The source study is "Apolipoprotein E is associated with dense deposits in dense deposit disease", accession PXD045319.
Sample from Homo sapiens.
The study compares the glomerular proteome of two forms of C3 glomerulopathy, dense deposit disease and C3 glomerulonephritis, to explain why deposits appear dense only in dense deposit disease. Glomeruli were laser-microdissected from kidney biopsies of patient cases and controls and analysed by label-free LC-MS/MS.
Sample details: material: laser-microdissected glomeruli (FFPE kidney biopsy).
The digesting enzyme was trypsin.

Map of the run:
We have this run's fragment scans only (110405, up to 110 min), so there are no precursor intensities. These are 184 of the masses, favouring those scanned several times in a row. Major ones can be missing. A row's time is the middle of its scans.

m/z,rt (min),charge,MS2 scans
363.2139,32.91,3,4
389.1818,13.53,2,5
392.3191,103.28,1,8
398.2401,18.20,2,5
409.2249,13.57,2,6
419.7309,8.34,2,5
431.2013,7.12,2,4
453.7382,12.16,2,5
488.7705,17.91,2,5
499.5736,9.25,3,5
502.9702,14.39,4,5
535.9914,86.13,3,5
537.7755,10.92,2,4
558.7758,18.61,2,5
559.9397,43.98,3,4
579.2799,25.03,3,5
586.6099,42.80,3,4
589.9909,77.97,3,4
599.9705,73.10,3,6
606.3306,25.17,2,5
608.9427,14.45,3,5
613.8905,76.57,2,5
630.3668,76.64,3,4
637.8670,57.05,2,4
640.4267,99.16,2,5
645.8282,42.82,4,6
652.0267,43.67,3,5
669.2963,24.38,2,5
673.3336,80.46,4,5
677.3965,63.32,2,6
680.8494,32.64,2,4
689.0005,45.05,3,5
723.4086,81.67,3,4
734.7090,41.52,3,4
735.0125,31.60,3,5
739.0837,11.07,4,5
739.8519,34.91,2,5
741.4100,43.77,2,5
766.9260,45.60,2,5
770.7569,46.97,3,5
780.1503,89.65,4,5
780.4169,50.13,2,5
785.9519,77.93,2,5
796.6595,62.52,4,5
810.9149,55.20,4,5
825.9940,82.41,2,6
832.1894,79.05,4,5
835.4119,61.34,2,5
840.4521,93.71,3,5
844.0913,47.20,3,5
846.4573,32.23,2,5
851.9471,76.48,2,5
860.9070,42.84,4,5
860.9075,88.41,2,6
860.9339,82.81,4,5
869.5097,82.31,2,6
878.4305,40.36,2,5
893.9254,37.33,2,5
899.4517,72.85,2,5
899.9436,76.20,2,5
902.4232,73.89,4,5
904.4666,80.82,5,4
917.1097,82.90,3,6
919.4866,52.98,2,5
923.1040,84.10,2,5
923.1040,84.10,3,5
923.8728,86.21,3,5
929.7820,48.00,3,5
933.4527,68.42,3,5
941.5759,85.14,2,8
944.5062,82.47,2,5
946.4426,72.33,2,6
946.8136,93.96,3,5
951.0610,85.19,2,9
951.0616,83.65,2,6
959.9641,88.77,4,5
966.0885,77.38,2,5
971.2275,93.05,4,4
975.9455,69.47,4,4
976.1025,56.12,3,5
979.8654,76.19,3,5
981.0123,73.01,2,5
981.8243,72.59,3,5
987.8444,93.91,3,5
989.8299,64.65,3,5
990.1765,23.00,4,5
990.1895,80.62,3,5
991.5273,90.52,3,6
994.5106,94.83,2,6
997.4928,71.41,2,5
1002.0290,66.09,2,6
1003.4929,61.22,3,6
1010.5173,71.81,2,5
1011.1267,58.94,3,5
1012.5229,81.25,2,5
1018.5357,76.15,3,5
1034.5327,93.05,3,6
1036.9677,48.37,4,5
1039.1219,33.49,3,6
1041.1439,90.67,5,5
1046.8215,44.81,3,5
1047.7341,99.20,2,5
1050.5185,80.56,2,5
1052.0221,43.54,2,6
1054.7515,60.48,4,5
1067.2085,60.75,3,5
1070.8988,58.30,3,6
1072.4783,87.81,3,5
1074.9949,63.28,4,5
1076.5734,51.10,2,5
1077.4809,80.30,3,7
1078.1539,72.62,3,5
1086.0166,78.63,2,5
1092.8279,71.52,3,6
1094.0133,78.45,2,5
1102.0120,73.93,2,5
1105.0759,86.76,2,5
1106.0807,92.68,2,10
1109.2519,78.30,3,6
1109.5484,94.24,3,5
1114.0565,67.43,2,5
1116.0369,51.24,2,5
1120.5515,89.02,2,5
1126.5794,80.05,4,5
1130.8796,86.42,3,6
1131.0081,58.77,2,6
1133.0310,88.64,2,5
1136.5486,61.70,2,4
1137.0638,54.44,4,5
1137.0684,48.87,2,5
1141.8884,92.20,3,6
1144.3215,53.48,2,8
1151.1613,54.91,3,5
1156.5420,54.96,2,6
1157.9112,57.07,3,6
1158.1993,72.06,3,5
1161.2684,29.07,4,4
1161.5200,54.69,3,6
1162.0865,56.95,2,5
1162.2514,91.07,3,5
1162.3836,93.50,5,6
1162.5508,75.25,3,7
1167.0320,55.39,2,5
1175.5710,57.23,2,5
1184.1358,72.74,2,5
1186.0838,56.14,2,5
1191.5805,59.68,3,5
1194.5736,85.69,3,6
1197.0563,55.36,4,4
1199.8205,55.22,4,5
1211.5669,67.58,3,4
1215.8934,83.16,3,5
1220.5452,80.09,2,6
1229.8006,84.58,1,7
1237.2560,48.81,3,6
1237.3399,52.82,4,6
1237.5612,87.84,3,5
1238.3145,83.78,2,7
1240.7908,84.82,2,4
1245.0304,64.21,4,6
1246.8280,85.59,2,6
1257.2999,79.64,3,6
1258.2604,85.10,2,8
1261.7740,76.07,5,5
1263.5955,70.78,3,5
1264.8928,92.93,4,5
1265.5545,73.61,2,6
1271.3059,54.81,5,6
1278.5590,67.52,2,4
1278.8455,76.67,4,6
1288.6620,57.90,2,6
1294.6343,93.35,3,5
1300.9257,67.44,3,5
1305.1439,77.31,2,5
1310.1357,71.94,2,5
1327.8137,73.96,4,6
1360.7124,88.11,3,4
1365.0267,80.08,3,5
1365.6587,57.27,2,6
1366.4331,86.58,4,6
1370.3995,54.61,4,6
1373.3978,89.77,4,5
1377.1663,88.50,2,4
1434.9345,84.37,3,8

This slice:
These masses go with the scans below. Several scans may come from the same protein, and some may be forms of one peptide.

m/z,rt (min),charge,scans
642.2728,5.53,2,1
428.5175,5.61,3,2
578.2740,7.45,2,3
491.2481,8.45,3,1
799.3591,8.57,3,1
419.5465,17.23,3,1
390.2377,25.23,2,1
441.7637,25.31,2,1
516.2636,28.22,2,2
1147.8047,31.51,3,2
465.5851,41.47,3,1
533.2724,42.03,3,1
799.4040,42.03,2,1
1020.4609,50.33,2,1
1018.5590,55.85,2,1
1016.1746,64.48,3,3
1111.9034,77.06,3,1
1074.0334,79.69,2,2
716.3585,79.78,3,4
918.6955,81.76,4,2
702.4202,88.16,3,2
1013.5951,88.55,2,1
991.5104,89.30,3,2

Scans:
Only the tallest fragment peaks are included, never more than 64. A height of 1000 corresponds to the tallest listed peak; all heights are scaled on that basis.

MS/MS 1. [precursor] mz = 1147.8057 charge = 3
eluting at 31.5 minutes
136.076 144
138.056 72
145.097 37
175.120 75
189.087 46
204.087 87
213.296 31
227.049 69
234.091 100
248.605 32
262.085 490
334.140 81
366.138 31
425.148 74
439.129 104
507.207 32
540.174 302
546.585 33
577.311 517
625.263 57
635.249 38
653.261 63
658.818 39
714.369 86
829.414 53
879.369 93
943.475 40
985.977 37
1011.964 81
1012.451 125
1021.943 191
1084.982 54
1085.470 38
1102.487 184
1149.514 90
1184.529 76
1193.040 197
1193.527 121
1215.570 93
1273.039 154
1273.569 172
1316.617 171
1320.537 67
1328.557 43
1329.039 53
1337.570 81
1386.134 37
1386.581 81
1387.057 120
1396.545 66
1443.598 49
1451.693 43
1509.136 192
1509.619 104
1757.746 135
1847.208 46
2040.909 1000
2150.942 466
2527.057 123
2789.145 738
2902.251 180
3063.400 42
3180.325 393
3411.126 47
Peak labels:
y1: 175.12
y5: 577.31
y6: 714.37
y9: 1102.49
y10: 1215.57
y11: 1316.62
y11++: 658.82
y15: 1757.75
y15++: 879.37
y18: 2040.91
y19++: 1084.98
y20++: 1149.51
y21++: 1193.04
y22++: 1273.04
y23++: 1337.57
y24: 2789.15
y25: 2902.25
y26++: 1509.14
y27: 3180.33
b2: 262.09
b3: 425.15
b4: 540.17
b5: 653.26
y9-NH3: 1085.47
y18-H2O++: 1011.96
y18-NH3++: 1012.45
y19-H2O: 2150.94
y21-NH3++: 1184.53
y22-H2O: 2527.06
y23-H2O++: 1328.56
y23-NH3++: 1329.04
y24-NH3++: 1386.58
b5-H2O: 635.25
a2: 234.09
a5: 625.26
internal-C[Carbamidomethyl]YD: 439.13
internal-YDID: 507.21
imm. Y: 136.08
Likeliest peptide: TC[Carbamidomethyl]YDIDEC[Carbamidomethyl]SEQPSVC[Carbamidomethyl]GSHTIC[Carbamidomethyl]NNHPGTFR, 99%

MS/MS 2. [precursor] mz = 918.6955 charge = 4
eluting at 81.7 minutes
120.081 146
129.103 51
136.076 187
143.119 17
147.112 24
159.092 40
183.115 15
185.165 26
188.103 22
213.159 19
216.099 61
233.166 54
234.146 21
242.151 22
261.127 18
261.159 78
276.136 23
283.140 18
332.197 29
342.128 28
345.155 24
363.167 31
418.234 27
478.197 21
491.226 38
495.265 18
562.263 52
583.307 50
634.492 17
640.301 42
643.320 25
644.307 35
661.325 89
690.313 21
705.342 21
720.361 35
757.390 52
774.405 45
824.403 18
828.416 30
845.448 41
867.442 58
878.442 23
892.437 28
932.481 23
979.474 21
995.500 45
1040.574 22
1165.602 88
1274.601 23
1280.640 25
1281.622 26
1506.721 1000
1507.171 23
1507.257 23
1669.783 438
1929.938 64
Peak labels:
y1: 147.11
y2: 234.15
y5: 583.31
y6: 720.36
y7: 867.44
y8: 995.50
y10: 1165.60
y11: 1280.64
y12++: 705.34
y13: 1506.72
y14: 1669.78
y16: 1929.94
b2: 216.10
b3: 363.17
b4: 491.23
b5: 562.26
b6: 661.33
b7: 774.41
b8: 845.45
b9: 932.48
y1-H2O: 129.10
b3-H2O: 345.16
b6-H2O: 643.32
b6-NH3: 644.31
b7-NH3: 757.39
b8-NH3: 828.42
a2: 188.10
internal-VL-CO: 185.17
internal-VL: 213.16
internal-IF-CO: 233.17
internal-LQ: 242.15
internal-IF: 261.16
internal-FQ: 276.14
internal-AIF: 332.20
internal-PED: 342.13
imm. F: 120.08
imm. Y: 136.08
Likeliest peptide: NTFQAVLASSDSSSYAIFLYPEDGLQFHTTFSK, 99%

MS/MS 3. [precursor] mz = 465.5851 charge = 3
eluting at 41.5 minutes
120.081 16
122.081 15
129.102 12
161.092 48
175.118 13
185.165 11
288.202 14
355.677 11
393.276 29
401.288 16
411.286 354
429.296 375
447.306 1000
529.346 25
Peak labels:
y1: 175.12
y2: 288.20
y3: 401.29
y4: 529.35
Likeliest peptide: GSVDHELQQIIR, 90%

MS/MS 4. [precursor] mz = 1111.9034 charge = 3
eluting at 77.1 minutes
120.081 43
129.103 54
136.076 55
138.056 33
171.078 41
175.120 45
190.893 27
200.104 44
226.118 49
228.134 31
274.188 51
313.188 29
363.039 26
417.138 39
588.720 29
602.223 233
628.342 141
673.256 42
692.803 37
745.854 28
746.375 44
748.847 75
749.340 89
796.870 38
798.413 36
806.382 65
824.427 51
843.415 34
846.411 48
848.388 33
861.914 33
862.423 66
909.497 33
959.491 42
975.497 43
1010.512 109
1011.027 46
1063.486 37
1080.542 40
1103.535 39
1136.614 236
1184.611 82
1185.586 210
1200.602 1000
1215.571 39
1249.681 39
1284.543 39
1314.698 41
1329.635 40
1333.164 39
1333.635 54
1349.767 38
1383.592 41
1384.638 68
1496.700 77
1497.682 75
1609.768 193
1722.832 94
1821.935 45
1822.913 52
Peak labels:
y1: 175.12
y2: 274.19
y5: 628.34
y7: 862.42
y8: 975.50
y9: 1103.54
y10: 1200.60
b4: 417.14
b6: 602.22
b7: 673.26
b13: 1284.54
b14: 1383.59
b15: 1496.70
b15++: 748.85
b16: 1609.77
b17: 1722.83
b17++: 861.91
b18: 1821.94
b20++: 1011.03
y7-CH4SO: 798.41
y10-CH4SO: 1136.61
b16-NH3++: 796.87
internal-QA: 200.10
internal-PQ: 226.12
internal-VQ: 228.13
internal-QAL: 313.19
Likeliest peptide: C[Pyro-carbamidomethyl]TATNAAGTTQSHVLLLVQALPQISM[Oxidation]PQEVR, 45% or C[Pyro-carbamidomethyl]TATNAAGTTQSHVLLLVQALP[Oxidation]QISMPQEVR, 25%
The peaks do not settle the modification site.

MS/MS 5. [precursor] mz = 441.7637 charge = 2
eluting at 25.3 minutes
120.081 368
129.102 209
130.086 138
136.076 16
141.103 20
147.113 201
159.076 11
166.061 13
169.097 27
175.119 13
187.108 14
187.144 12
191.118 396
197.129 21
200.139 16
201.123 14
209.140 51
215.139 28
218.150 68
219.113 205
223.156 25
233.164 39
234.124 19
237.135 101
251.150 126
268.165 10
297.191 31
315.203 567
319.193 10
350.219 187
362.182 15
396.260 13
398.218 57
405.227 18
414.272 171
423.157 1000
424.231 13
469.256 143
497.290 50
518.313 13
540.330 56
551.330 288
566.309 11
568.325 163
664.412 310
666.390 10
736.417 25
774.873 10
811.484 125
Peak labels:
y1: 147.11
y2: 218.15
y3: 315.20
y4: 414.27
y5: 551.33
y6: 664.41
y7: 811.48
b2: 219.11
b4: 469.26
b5: 568.33
b7: 736.42
y1-H2O: 129.10
y1-NH3: 130.09
y2-H2O: 200.14
y2-NH3: 201.12
y3-H2O: 297.19
y4-H2O: 396.26
a2: 191.12
a5: 540.33
internal-PA-CO: 141.10
internal-PA: 169.10
internal-VP: 197.13
internal-HV-CO: 209.14
internal-LH-CO: 223.16
internal-HV: 237.14
internal-LH: 251.15
internal-VPA: 268.17
internal-LHV: 350.22
internal-FLH: 398.22
internal-HVPA: 405.23
internal-FLHV: 497.29
imm. F: 120.08
Likeliest peptide: AFLHVPAK, 99%

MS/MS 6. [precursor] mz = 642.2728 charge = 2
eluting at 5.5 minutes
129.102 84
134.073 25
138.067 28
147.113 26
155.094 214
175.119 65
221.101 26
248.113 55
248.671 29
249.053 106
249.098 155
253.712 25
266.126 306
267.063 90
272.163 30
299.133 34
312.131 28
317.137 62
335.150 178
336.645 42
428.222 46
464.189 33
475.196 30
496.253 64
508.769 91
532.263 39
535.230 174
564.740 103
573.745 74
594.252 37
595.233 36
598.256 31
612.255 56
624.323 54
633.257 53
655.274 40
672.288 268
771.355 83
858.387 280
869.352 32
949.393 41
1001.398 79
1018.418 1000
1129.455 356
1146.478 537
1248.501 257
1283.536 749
Peak labels:
y1: 175.12
y2: 335.15
y3: 464.19
y4: 535.23
y5: 672.29
y5++: 336.65
y6: 771.36
y7: 858.39
y8: 1018.42
y9: 1146.48
y9++: 573.75
b2: 266.13
b5: 612.26
b8: 949.39
b8++: 475.20
y2-H2O: 317.14
y8-NH3: 1001.40
y9-NH3: 1129.46
y9-H2O++: 564.74
b2-H2O: 248.11
b2-NH3: 249.10
b5-NH3: 595.23
p: 1283.54
Likeliest peptide: HQC[Carbamidomethyl]SVHAEC[Carbamidomethyl]R, 99%

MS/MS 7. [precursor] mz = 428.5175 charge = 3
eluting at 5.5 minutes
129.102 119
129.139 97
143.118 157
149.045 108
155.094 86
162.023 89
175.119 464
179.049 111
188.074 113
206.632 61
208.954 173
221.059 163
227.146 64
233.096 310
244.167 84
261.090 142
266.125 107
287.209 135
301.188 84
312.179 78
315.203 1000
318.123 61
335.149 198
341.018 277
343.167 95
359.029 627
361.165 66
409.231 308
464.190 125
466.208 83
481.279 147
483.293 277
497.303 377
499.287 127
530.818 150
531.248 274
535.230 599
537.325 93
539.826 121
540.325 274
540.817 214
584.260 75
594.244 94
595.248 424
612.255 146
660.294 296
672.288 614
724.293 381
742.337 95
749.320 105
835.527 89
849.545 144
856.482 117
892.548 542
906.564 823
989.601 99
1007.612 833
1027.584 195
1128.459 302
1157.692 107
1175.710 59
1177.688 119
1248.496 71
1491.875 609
The same neutral mass as scan 6, at another charge and at about the same time. Recurring here: that scan's b2, b5, y1, y2, y3, y4 and y5.
Peak labels:
y1: 175.12
y2: 335.15
y3: 464.19
y4: 535.23
y5: 672.29
b2: 266.13
b5: 612.26
b6: 749.32
y2-NH3: 318.12
y9-H2O: 1128.46
b5-H2O: 594.24
a5: 584.26
Likeliest peptide: HQC[Carbamidomethyl]SVHAEC[Carbamidomethyl]R, 99%

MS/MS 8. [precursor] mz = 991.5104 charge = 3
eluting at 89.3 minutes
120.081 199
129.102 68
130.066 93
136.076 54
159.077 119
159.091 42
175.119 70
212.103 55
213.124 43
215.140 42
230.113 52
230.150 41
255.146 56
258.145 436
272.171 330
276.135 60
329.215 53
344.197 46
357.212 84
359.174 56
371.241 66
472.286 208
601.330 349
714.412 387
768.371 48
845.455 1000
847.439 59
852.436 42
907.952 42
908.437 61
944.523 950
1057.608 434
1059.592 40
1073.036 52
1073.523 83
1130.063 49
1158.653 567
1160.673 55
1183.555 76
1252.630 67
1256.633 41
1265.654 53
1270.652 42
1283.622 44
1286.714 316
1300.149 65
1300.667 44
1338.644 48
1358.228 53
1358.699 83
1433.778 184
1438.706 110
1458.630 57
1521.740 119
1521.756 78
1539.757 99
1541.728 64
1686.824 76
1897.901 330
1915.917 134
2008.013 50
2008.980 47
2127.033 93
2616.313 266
Peak labels:
y1: 175.12
imm. Y: 136.08
Likeliest peptide: AAADGDDSLYPIAVLIDELRNEDVQLR with an M+1 precursor, 35%

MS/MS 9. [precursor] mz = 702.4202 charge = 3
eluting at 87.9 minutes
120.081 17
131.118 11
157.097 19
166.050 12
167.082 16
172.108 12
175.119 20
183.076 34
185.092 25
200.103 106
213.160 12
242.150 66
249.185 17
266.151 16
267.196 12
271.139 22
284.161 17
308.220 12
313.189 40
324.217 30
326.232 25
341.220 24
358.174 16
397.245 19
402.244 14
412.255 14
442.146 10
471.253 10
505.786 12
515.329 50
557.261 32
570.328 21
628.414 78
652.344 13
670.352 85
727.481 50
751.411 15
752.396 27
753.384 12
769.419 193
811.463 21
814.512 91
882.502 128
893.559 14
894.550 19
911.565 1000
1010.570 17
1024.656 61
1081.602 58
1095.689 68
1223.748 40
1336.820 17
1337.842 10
Peak labels:
y1: 175.12
y3: 402.24
y4: 515.33
y5: 628.41
y6: 727.48
y7: 814.51
y8: 911.57
y9: 1024.66
y10: 1095.69
y11: 1223.75
y12: 1336.82
b2: 200.10
b3: 271.14
b4: 358.17
b6: 557.26
b7: 670.35
b8: 769.42
b9: 882.50
b10: 1010.57
b11: 1081.60
y8-H2O: 893.56
y8-NH3: 894.55
b2-NH3: 183.08
b7-H2O: 652.34
b8-H2O: 751.41
b8-NH3: 752.40
a2: 172.11
internal-PS-CO: 157.10
internal-PS-H2O: 167.08
internal-PS: 185.09
internal-LV: 213.16
internal-QL: 242.15
internal-PSV-H2O: 266.15
internal-PSV: 284.16
internal-AQL: 313.19
internal-QLV: 341.22
internal-LPSV: 397.25
internal-AQLV: 412.26
Likeliest peptide: AQASAQLVIQALPSVLINIR, 99%

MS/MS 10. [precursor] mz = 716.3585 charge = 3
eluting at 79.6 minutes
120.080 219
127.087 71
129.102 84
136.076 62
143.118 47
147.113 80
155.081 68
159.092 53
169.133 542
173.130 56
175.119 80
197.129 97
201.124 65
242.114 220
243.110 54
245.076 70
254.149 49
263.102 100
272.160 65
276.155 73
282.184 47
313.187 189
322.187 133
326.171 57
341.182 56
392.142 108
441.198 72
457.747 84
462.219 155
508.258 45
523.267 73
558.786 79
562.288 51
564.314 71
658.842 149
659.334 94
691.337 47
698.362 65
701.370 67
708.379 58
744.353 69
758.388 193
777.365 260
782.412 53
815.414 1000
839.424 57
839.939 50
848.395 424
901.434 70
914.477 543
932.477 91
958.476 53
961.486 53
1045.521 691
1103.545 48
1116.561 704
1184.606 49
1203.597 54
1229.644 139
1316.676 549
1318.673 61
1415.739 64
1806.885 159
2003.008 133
Peak labels:
y1: 175.12
y2: 322.19
y4: 564.31
y5: 701.37
y6: 758.39
y7: 815.41
y8: 914.48
y8++: 457.75
y9: 1045.52
y9++: 523.27
y10: 1116.56
y10++: 558.79
y11: 1229.64
y12: 1316.68
y12++: 658.84
y13: 1415.74
y13++: 708.38
y15++: 839.42
y16: 1806.89
y18: 2003.01
b3: 242.11
b4: 341.18
a4: 313.19
internal-GP-CO: 127.09
internal-GP: 155.08
internal-PV-CO: 169.13
internal-SL-CO: 173.13
internal-PV: 197.13
internal-SL: 201.12
internal-ED: 245.08
internal-GPV: 254.15
internal-DF: 263.10
internal-SLA: 272.16
internal-PVE: 326.17
internal-EDF: 392.14
internal-PVED: 441.20
imm. F: 120.08
Likeliest peptide: SGPVEDFVSLAMVGGHLEFR, 99%

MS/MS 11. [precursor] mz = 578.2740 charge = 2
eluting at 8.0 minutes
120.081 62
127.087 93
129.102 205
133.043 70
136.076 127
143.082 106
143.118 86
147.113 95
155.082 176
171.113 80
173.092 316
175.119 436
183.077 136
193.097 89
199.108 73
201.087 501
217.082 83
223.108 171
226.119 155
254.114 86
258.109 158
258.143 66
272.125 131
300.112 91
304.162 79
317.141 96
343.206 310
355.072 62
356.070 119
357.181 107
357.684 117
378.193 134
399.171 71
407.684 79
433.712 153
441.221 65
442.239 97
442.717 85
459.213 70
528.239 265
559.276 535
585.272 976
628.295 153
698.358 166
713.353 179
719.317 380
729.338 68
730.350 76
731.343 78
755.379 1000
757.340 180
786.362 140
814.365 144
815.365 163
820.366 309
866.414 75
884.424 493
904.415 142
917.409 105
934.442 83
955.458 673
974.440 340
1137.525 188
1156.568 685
Peak labels: none made
Likeliest peptide: unassigned

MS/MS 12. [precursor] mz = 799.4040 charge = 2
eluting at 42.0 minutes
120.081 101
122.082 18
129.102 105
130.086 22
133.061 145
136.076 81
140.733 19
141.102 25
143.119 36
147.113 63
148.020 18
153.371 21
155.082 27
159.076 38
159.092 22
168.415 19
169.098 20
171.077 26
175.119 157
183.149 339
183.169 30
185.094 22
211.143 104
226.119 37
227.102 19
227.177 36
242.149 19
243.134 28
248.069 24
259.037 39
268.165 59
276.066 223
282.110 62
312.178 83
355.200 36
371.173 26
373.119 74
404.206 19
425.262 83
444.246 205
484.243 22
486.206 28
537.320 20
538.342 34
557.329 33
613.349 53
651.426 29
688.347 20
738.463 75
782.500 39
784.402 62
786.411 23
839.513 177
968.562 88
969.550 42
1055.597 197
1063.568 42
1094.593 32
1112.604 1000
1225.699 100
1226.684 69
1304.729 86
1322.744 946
Peak labels:
y1: 175.12
y2: 312.18
y3: 425.26
y4: 538.34
y5: 651.43
y6: 738.46
y7: 839.51
y8: 968.56
y9: 1055.60
y10: 1112.60
y11: 1225.70
y11++: 613.35
y12: 1322.74
b2: 276.07
b3: 373.12
b4: 486.21
y10-H2O: 1094.59
y12-H2O: 1304.73
a2: 248.07
internal-PI-CO: 183.15
internal-PI: 211.14
internal-LI: 227.18
internal-PIG: 268.17
internal-PIGS: 355.20
internal-C[Carbamidomethyl]PI: 371.17
internal-PIGSE: 484.24
Likeliest peptide: DC[Carbamidomethyl]PIGSETSLIIHR, 99%

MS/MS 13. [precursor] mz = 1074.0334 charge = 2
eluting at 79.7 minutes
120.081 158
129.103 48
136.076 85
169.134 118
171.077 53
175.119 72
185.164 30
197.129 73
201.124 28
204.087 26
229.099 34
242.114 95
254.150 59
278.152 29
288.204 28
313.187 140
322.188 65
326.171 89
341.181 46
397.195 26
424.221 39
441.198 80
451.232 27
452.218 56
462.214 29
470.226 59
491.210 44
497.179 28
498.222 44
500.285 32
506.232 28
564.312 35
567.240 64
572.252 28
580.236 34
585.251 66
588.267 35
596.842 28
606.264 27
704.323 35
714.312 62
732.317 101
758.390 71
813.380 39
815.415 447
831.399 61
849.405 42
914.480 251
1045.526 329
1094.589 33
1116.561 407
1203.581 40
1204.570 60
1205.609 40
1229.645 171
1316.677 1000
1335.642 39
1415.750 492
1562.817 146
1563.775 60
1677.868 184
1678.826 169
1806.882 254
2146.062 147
The same neutral mass as scan 10, in a different charge state and at about the same time. The peaks in common include that scan's y7, y8, y9, y10, y11, y12, y13 and y16.
Peak labels:
y1: 175.12
y2: 322.19
y3: 451.23
y4: 564.31
y6: 758.39
y7: 815.42
y8: 914.48
y9: 1045.53
y10: 1116.56
y11: 1229.65
y12: 1316.68
y13: 1415.75
y14: 1562.82
y15: 1677.87
y16: 1806.88
b3: 242.11
b4: 341.18
b5: 470.23
b6: 585.25
b7: 732.32
b8: 831.40
b5-H2O: 452.22
b6-H2O: 567.24
b7-H2O: 714.31
b8-H2O: 813.38
b17-H2O: 1678.83
a4: 313.19
a7: 704.32
internal-PV-CO: 169.13
internal-PV: 197.13
internal-SL: 201.12
internal-GPV: 254.15
internal-PVE: 326.17
internal-PVED: 441.20
internal-VEDF: 491.21
internal-PVEDF: 588.27
imm. F: 120.08
Likeliest peptide: SGPVEDFVSLAMVGGHLEFR, 99%

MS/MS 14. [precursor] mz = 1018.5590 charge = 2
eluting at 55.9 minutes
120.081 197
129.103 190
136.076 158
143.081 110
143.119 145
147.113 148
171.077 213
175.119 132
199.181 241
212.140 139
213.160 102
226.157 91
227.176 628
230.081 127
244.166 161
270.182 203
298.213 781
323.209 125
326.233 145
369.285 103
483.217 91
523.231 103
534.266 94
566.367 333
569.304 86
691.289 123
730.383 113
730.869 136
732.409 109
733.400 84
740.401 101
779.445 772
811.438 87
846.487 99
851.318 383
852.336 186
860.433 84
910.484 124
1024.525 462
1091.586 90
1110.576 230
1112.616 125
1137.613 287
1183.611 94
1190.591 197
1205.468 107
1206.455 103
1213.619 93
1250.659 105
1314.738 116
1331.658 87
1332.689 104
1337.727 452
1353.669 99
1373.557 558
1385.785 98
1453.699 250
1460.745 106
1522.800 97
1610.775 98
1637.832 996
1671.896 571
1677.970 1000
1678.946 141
Peak labels:
y1: 147.11
y7: 779.45
y8: 910.48
y9: 1024.53
y10: 1137.61
y10++: 569.30
y12: 1337.73
y13++: 733.40
y14: 1522.80
y15: 1637.83
b2: 227.18
b3: 298.21
y1-H2O: 129.10
y16-NH3++: 860.43
a2: 199.18
internal-PHADI: 534.27
Likeliest peptide: ILAVN[Deamidated]GQSIINMPHADIVK with an M+2 precursor, 90%

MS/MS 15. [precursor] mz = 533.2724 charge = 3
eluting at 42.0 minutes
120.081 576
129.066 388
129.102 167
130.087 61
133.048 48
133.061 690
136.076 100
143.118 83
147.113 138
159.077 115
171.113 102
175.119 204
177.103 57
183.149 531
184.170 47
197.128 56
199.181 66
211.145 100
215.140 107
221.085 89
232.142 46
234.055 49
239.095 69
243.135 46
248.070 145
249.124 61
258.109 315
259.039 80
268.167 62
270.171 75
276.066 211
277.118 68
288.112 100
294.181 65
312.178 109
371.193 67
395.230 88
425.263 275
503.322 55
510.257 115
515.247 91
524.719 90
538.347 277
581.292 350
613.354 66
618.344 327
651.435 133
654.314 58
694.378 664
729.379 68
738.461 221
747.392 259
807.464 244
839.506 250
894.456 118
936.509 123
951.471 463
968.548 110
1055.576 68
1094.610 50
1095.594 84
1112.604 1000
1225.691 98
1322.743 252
The same neutral mass as scan 12, in a different charge state and at about the same time. Shared peaks include scan 12's y6, y7, y8, y9, y10, y11, y11++ and y12.
Peak labels:
y1: 175.12
y2: 312.18
y3: 425.26
y4: 538.35
y5: 651.44
y6: 738.46
y7: 839.51
y8: 968.55
y9: 1055.58
y10: 1112.60
y11: 1225.69
y11++: 613.35
y12: 1322.74
b2: 276.07
y10-H2O: 1094.61
y10-NH3: 1095.59
a2: 248.07
internal-PIG: 268.17
Likeliest peptide: DC[Carbamidomethyl]PIGSETSLIIHR, 99%
Probable second peptide in the scan: GAEILADTFK, charge 2, m/z 532.79; its peaks: b2 129.07, y1 147.11, b3 258.11, y2 294.18, b4 371.19, y3 395.23, y4 510.26, y5 581.29, y6 694.38, y7 807.46, y8 936.51

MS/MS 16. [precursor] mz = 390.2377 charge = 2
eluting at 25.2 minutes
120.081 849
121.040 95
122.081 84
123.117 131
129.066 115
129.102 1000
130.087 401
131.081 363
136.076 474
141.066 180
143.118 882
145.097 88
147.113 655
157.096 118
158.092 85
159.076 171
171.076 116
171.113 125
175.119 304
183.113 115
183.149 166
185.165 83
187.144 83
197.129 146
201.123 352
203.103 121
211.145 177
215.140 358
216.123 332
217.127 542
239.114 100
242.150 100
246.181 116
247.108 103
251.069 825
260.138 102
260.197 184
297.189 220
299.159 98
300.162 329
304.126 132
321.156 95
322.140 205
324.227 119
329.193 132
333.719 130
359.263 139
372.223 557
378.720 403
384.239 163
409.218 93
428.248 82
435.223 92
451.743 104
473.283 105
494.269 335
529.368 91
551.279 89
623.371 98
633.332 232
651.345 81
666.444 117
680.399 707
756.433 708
Peak labels:
y1: 147.11
y2: 246.18
y3: 359.26
y5: 623.37
y6: 680.40
b2: 157.10
y1-NH3: 130.09
a2: 129.10
internal-GYT-H2O: 304.13
internal-GYT: 322.14
internal-GYTL: 435.22
imm. Y: 136.08
Likeliest peptide: VGYTLVK, 95%

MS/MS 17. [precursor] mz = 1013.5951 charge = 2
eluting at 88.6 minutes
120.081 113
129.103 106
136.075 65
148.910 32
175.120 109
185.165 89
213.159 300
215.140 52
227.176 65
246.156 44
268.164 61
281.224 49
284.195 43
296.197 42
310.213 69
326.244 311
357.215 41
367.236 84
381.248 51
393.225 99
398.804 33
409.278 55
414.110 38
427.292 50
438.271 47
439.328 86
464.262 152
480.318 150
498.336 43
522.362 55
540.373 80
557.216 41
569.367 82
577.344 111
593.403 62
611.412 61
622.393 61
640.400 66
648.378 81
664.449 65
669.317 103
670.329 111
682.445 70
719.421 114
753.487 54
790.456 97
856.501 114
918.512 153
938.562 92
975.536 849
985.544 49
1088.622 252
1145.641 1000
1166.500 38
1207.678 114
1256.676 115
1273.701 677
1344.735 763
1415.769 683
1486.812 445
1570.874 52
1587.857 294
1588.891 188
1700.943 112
Peak labels:
y1: 175.12
y2: 246.16
y3: 393.23
y4: 464.26
y5: 577.34
y6: 648.38
y7: 719.42
y8: 790.46
y9: 918.51
y10: 975.54
y11: 1088.62
y12: 1145.64
y13: 1273.70
y14: 1344.74
y15: 1415.77
y16: 1486.81
y17: 1587.86
y18: 1700.94
b2: 213.16
b3: 326.24
b4: 439.33
b5: 540.37
b6: 611.41
b7: 682.45
b8: 753.49
b10: 938.56
y13-NH3: 1256.68
b5-H2O: 522.36
b6-H2O: 593.40
a2: 185.17
internal-LT: 215.14
internal-II: 227.18
internal-LTAA: 357.22
imm. F: 120.08
Likeliest peptide: VIILTAAAQGIGQAAALAFAR, 99%

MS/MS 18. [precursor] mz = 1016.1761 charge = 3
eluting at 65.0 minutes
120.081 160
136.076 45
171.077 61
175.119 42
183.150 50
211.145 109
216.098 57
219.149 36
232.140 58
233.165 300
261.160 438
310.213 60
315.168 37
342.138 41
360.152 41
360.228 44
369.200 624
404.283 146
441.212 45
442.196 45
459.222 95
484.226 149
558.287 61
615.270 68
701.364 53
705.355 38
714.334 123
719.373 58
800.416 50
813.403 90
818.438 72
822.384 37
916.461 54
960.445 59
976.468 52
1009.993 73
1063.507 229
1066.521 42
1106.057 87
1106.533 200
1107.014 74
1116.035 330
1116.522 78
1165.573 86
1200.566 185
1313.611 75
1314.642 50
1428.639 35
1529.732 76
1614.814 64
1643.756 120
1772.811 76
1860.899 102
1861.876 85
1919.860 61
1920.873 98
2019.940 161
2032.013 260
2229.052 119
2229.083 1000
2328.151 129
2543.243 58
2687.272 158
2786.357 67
Peak labels:
y1: 175.12
y2: 232.14
y3: 369.20
y4: 484.23
y5: 615.27
y6: 714.33
y7: 813.40
y8: 976.47
y9: 1063.51
y10: 1200.57
y13: 1529.73
y14: 1643.76
y14++: 822.38
y15: 1772.81
y16: 1919.86
y16++: 960.45
y18++: 1066.52
y19: 2229.08
y20: 2328.15
y22: 2543.24
y24: 2687.27
y25: 2786.36
b2: 261.16
b3: 360.23
b7: 719.37
b8: 818.44
y19-NH3++: 1106.53
b7-H2O: 701.36
a2: 233.17
internal-PI-CO: 183.15
internal-PI: 211.15
internal-SQ: 216.10
internal-VPI: 310.21
internal-SQV: 315.17
internal-GSSQ: 360.15
imm. F: 120.08
imm. Y: 136.08
y16 iso1: 1920.87
Likeliest peptide: IFVGSSQVPIVFENTDLHSYVVMN[Deamidated]HGR, 99%

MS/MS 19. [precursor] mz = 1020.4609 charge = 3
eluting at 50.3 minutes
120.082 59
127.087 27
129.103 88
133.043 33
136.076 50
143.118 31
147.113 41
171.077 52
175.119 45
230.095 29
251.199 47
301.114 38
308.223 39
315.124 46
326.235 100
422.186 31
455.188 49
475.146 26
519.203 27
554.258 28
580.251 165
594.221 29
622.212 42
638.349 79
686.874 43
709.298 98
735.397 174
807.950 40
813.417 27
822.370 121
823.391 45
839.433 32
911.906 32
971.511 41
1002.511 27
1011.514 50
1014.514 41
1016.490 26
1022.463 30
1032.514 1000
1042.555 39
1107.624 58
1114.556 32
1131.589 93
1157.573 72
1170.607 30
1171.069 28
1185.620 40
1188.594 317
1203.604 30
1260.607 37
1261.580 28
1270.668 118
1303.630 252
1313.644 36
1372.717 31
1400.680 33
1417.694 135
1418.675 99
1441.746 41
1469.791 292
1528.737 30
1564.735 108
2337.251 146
Peak labels:
y1: 175.12
y3: 422.19
y5: 580.25
y6: 709.30
y7: 822.37
y9: 1032.51
y10: 1131.59
y11: 1188.59
b8: 1022.46
y9-H2O: 1014.51
y10-NH3: 1114.56
y11-H2O: 1170.61
internal-C[Carbamidomethyl]GPC[Carbamidomethyl]: 475.15
internal-PC[Carbamidomethyl]FN: 519.20
imm. F: 120.08
imm. C(cam): 133.04
Likeliest peptide: LMEFNAC[Carbamidomethyl]RC[Carbamidomethyl]GPC[Carbamidomethyl]FNNGVPILEGTSC[Carbamidomethyl]R, 90%

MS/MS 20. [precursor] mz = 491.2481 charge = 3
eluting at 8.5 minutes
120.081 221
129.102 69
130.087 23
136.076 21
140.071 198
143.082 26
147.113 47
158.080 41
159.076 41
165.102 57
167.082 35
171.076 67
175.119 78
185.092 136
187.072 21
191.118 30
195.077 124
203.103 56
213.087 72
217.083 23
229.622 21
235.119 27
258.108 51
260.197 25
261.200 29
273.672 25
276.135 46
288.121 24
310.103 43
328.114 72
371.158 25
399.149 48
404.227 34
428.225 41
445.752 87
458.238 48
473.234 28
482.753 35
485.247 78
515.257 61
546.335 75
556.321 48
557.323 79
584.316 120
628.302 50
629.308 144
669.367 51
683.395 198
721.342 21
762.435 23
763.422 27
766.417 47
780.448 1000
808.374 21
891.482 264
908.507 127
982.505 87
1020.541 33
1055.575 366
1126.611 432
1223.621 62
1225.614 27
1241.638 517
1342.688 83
Peak labels:
y1: 175.12
y3: 404.23
y4: 546.34
y4++: 273.67
y5: 683.40
y6: 780.45
y7: 908.51
y8: 1055.58
y9: 1126.61
y10: 1241.64
y11: 1342.69
y6-H2O: 762.44
y6-NH3: 763.42
y7-NH3: 891.48
y7-H2O++: 445.75
y10-H2O: 1223.62
b2-H2O: 213.09
b3-H2O: 328.11
b4-H2O: 399.15
a2: 203.10
p-H2O+++: 485.25
internal-DA-CO: 159.08
internal-DA: 187.07
internal-TD: 217.08
internal-PH: 235.12
internal-FQ: 276.14
internal-TDA: 288.12
imm. F: 120.08
Likeliest peptide: ETDAFQPHK[Methyl]QTR, 90%

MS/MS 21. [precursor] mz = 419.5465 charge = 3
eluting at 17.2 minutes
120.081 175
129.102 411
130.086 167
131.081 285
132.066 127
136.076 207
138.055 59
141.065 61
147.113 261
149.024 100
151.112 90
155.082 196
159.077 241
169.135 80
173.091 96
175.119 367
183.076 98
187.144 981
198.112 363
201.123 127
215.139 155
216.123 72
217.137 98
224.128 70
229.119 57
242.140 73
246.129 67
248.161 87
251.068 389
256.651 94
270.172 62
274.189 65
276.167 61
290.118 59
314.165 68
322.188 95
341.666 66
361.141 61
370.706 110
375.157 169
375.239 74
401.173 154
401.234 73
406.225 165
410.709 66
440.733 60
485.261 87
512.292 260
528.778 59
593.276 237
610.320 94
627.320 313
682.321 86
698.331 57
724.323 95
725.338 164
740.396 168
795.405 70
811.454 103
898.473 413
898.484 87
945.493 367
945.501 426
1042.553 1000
Peak labels:
y1: 175.12
y2: 276.17
y3: 375.24
y4: 512.29
y4++: 256.65
y5: 627.32
y5++: 314.17
y6: 740.40
y6++: 370.71
y7: 811.45
y7++: 406.23
y8: 898.47
y9++: 485.26
y10++: 528.78
y8-H2O++: 440.73
b2-H2O: 183.08
a2: 173.09
Likeliest peptide: EASASALDHVTR, 99%

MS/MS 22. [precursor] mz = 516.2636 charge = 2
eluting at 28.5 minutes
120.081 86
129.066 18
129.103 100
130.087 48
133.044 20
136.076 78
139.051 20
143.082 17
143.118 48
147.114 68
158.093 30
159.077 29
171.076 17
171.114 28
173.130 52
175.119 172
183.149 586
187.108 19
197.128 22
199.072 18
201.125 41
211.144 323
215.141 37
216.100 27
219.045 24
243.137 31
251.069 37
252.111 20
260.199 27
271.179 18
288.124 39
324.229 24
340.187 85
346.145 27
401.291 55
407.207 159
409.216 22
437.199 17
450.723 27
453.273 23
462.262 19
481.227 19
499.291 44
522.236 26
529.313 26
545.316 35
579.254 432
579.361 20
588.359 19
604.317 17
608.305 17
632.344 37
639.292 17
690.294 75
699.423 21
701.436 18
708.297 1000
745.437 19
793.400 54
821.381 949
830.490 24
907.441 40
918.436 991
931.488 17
Peak labels:
y1: 175.12
y3: 407.21
y4: 522.24
y5: 579.25
y6: 708.30
y7: 821.38
y8: 918.44
b2: 211.14
b3: 324.23
b4: 453.27
y1-NH3: 158.09
y6-H2O: 690.29
a2: 183.15
internal-PLE: 340.19
Likeliest peptide: LPLEGN[Deamidated]TMR, 99%

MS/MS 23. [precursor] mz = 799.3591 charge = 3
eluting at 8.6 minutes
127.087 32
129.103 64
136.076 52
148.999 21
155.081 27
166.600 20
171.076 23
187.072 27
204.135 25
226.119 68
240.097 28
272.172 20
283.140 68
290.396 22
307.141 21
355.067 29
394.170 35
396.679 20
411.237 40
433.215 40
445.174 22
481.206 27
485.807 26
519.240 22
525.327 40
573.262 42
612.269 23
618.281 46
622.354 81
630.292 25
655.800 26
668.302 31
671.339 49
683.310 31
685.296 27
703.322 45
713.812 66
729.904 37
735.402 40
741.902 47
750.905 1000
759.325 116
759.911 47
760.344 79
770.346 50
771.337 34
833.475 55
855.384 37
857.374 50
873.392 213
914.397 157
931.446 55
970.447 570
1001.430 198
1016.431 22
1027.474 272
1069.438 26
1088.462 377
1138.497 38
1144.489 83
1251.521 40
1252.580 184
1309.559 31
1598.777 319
Peak labels:
y2: 204.14
y5: 519.24
y7: 703.32
y8: 760.34
y9: 873.39
y10: 970.45
y11: 1027.47
y13: 1252.58
b2: 187.07
b5: 445.17
b6: 573.26
b7: 630.29
b8: 759.33
b11: 1016.43
b13: 1144.49
b15++: 685.30
b16++: 713.81
y1-H2O: 129.10
y9-H2O: 855.38
y12-NH3: 1138.50
y13-NH3++: 618.28
b7-H2O: 612.27
b24-NH3++: 1088.46
internal-GP-CO: 127.09
internal-GP: 155.08
internal-P[Oxidation]G: 171.08
internal-PQ: 226.12
internal-GPQ: 283.14
Likeliest peptide: GESGNKGEP[Oxidation]GSAGPQGPP[Oxidation]GPSGEEGK, 75%

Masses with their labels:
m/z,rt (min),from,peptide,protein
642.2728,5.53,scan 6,HQC[Carbamidomethyl]SVHAEC[Carbamidomethyl]R,NID1
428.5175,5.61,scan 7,HQC[Carbamidomethyl]SVHAEC[Carbamidomethyl]R,NID1
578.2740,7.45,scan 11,no label,-
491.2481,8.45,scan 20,ETDAFQPHK[Methyl]QTR,NID1
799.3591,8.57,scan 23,GESGNKGEP[Oxidation]GSAGPQGPP[Oxidation]GPSGEEGK (uncertain),"COL1A2, if the peptide is right"
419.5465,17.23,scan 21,EASASALDHVTR,EXOC3L2
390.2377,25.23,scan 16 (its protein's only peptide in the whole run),VGYTLVK,COL4A6 (rests on one peptide)
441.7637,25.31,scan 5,AFLHVPAK,NID1
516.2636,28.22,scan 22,LPLEGN[Deamidated]TMR,NID1
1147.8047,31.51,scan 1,TC[Carbamidomethyl]YDIDEC[Carbamidomethyl]SEQPSVC[Carbamidomethyl]GSHTIC[Carbamidomethyl]NNHPGTFR,NID1
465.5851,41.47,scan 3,GSVDHELQQIIR,MAGI2
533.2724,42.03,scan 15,DC[Carbamidomethyl]PIGSETSLIIHR,MAGI2
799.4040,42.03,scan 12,DC[Carbamidomethyl]PIGSETSLIIHR,MAGI2
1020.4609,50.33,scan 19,LMEFNAC[Carbamidomethyl]RC[Carbamidomethyl]GPC[Carbamidomethyl]FNNGVPILEGTSC[Carbamidomethyl]R,C8A
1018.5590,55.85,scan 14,ILAVN[Deamidated]GQSIINMPHADIVK with an M+2 precursor,MAGI2
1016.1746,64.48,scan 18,IFVGSSQVPIVFENTDLHSYVVMN[Deamidated]HGR,NID1
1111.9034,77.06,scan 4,C[Pyro-carbamidomethyl]TATNAAGTTQSHVLLLVQALPQISM[Oxidation]PQEVR (only a guess),"HSPG2, if the peptide is right"
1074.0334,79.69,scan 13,SGPVEDFVSLAMVGGHLEFR,HSPG2
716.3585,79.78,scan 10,SGPVEDFVSLAMVGGHLEFR,HSPG2
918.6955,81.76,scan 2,NTFQAVLASSDSSSYAIFLYPEDGLQFHTTFSK,NID1
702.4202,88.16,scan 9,AQASAQLVIQALPSVLINIR,HSPG2
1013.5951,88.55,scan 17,VIILTAAAQGIGQAAALAFAR,BDH2
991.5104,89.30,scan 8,AAADGDDSLYPIAVLIDELRNEDVQLR with an M+1 precursor (only a guess),-

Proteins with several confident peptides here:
- Scans 1, 2, 5, 6, 7, 18, 20 and 22: 7 peptides of Nidogen-1 (NID1, P14543). These scans cover residues 177-209, 395-404, 442-468, 707-735, 957-965, 971-978 and 1183-1194 of its 1247 residues.
- Scans 3, 12, 14 and 15: 3 peptides of Membrane-associated guanylate kinase, WW and PDZ domain-containing protein 2 (MAGI2, Q86UL8). These scans cover residues 119-130, 668-681 and 975-993 of its 1455 residues.
- Scans 9, 10 and 13: 2 peptides of Basement membrane-specific heparan sulfate proteoglycan core protein (HSPG2, P98160). These scans cover residues 3475-3494 and 3973-3992 of its 4391 residues. Scan 4 may belong here too.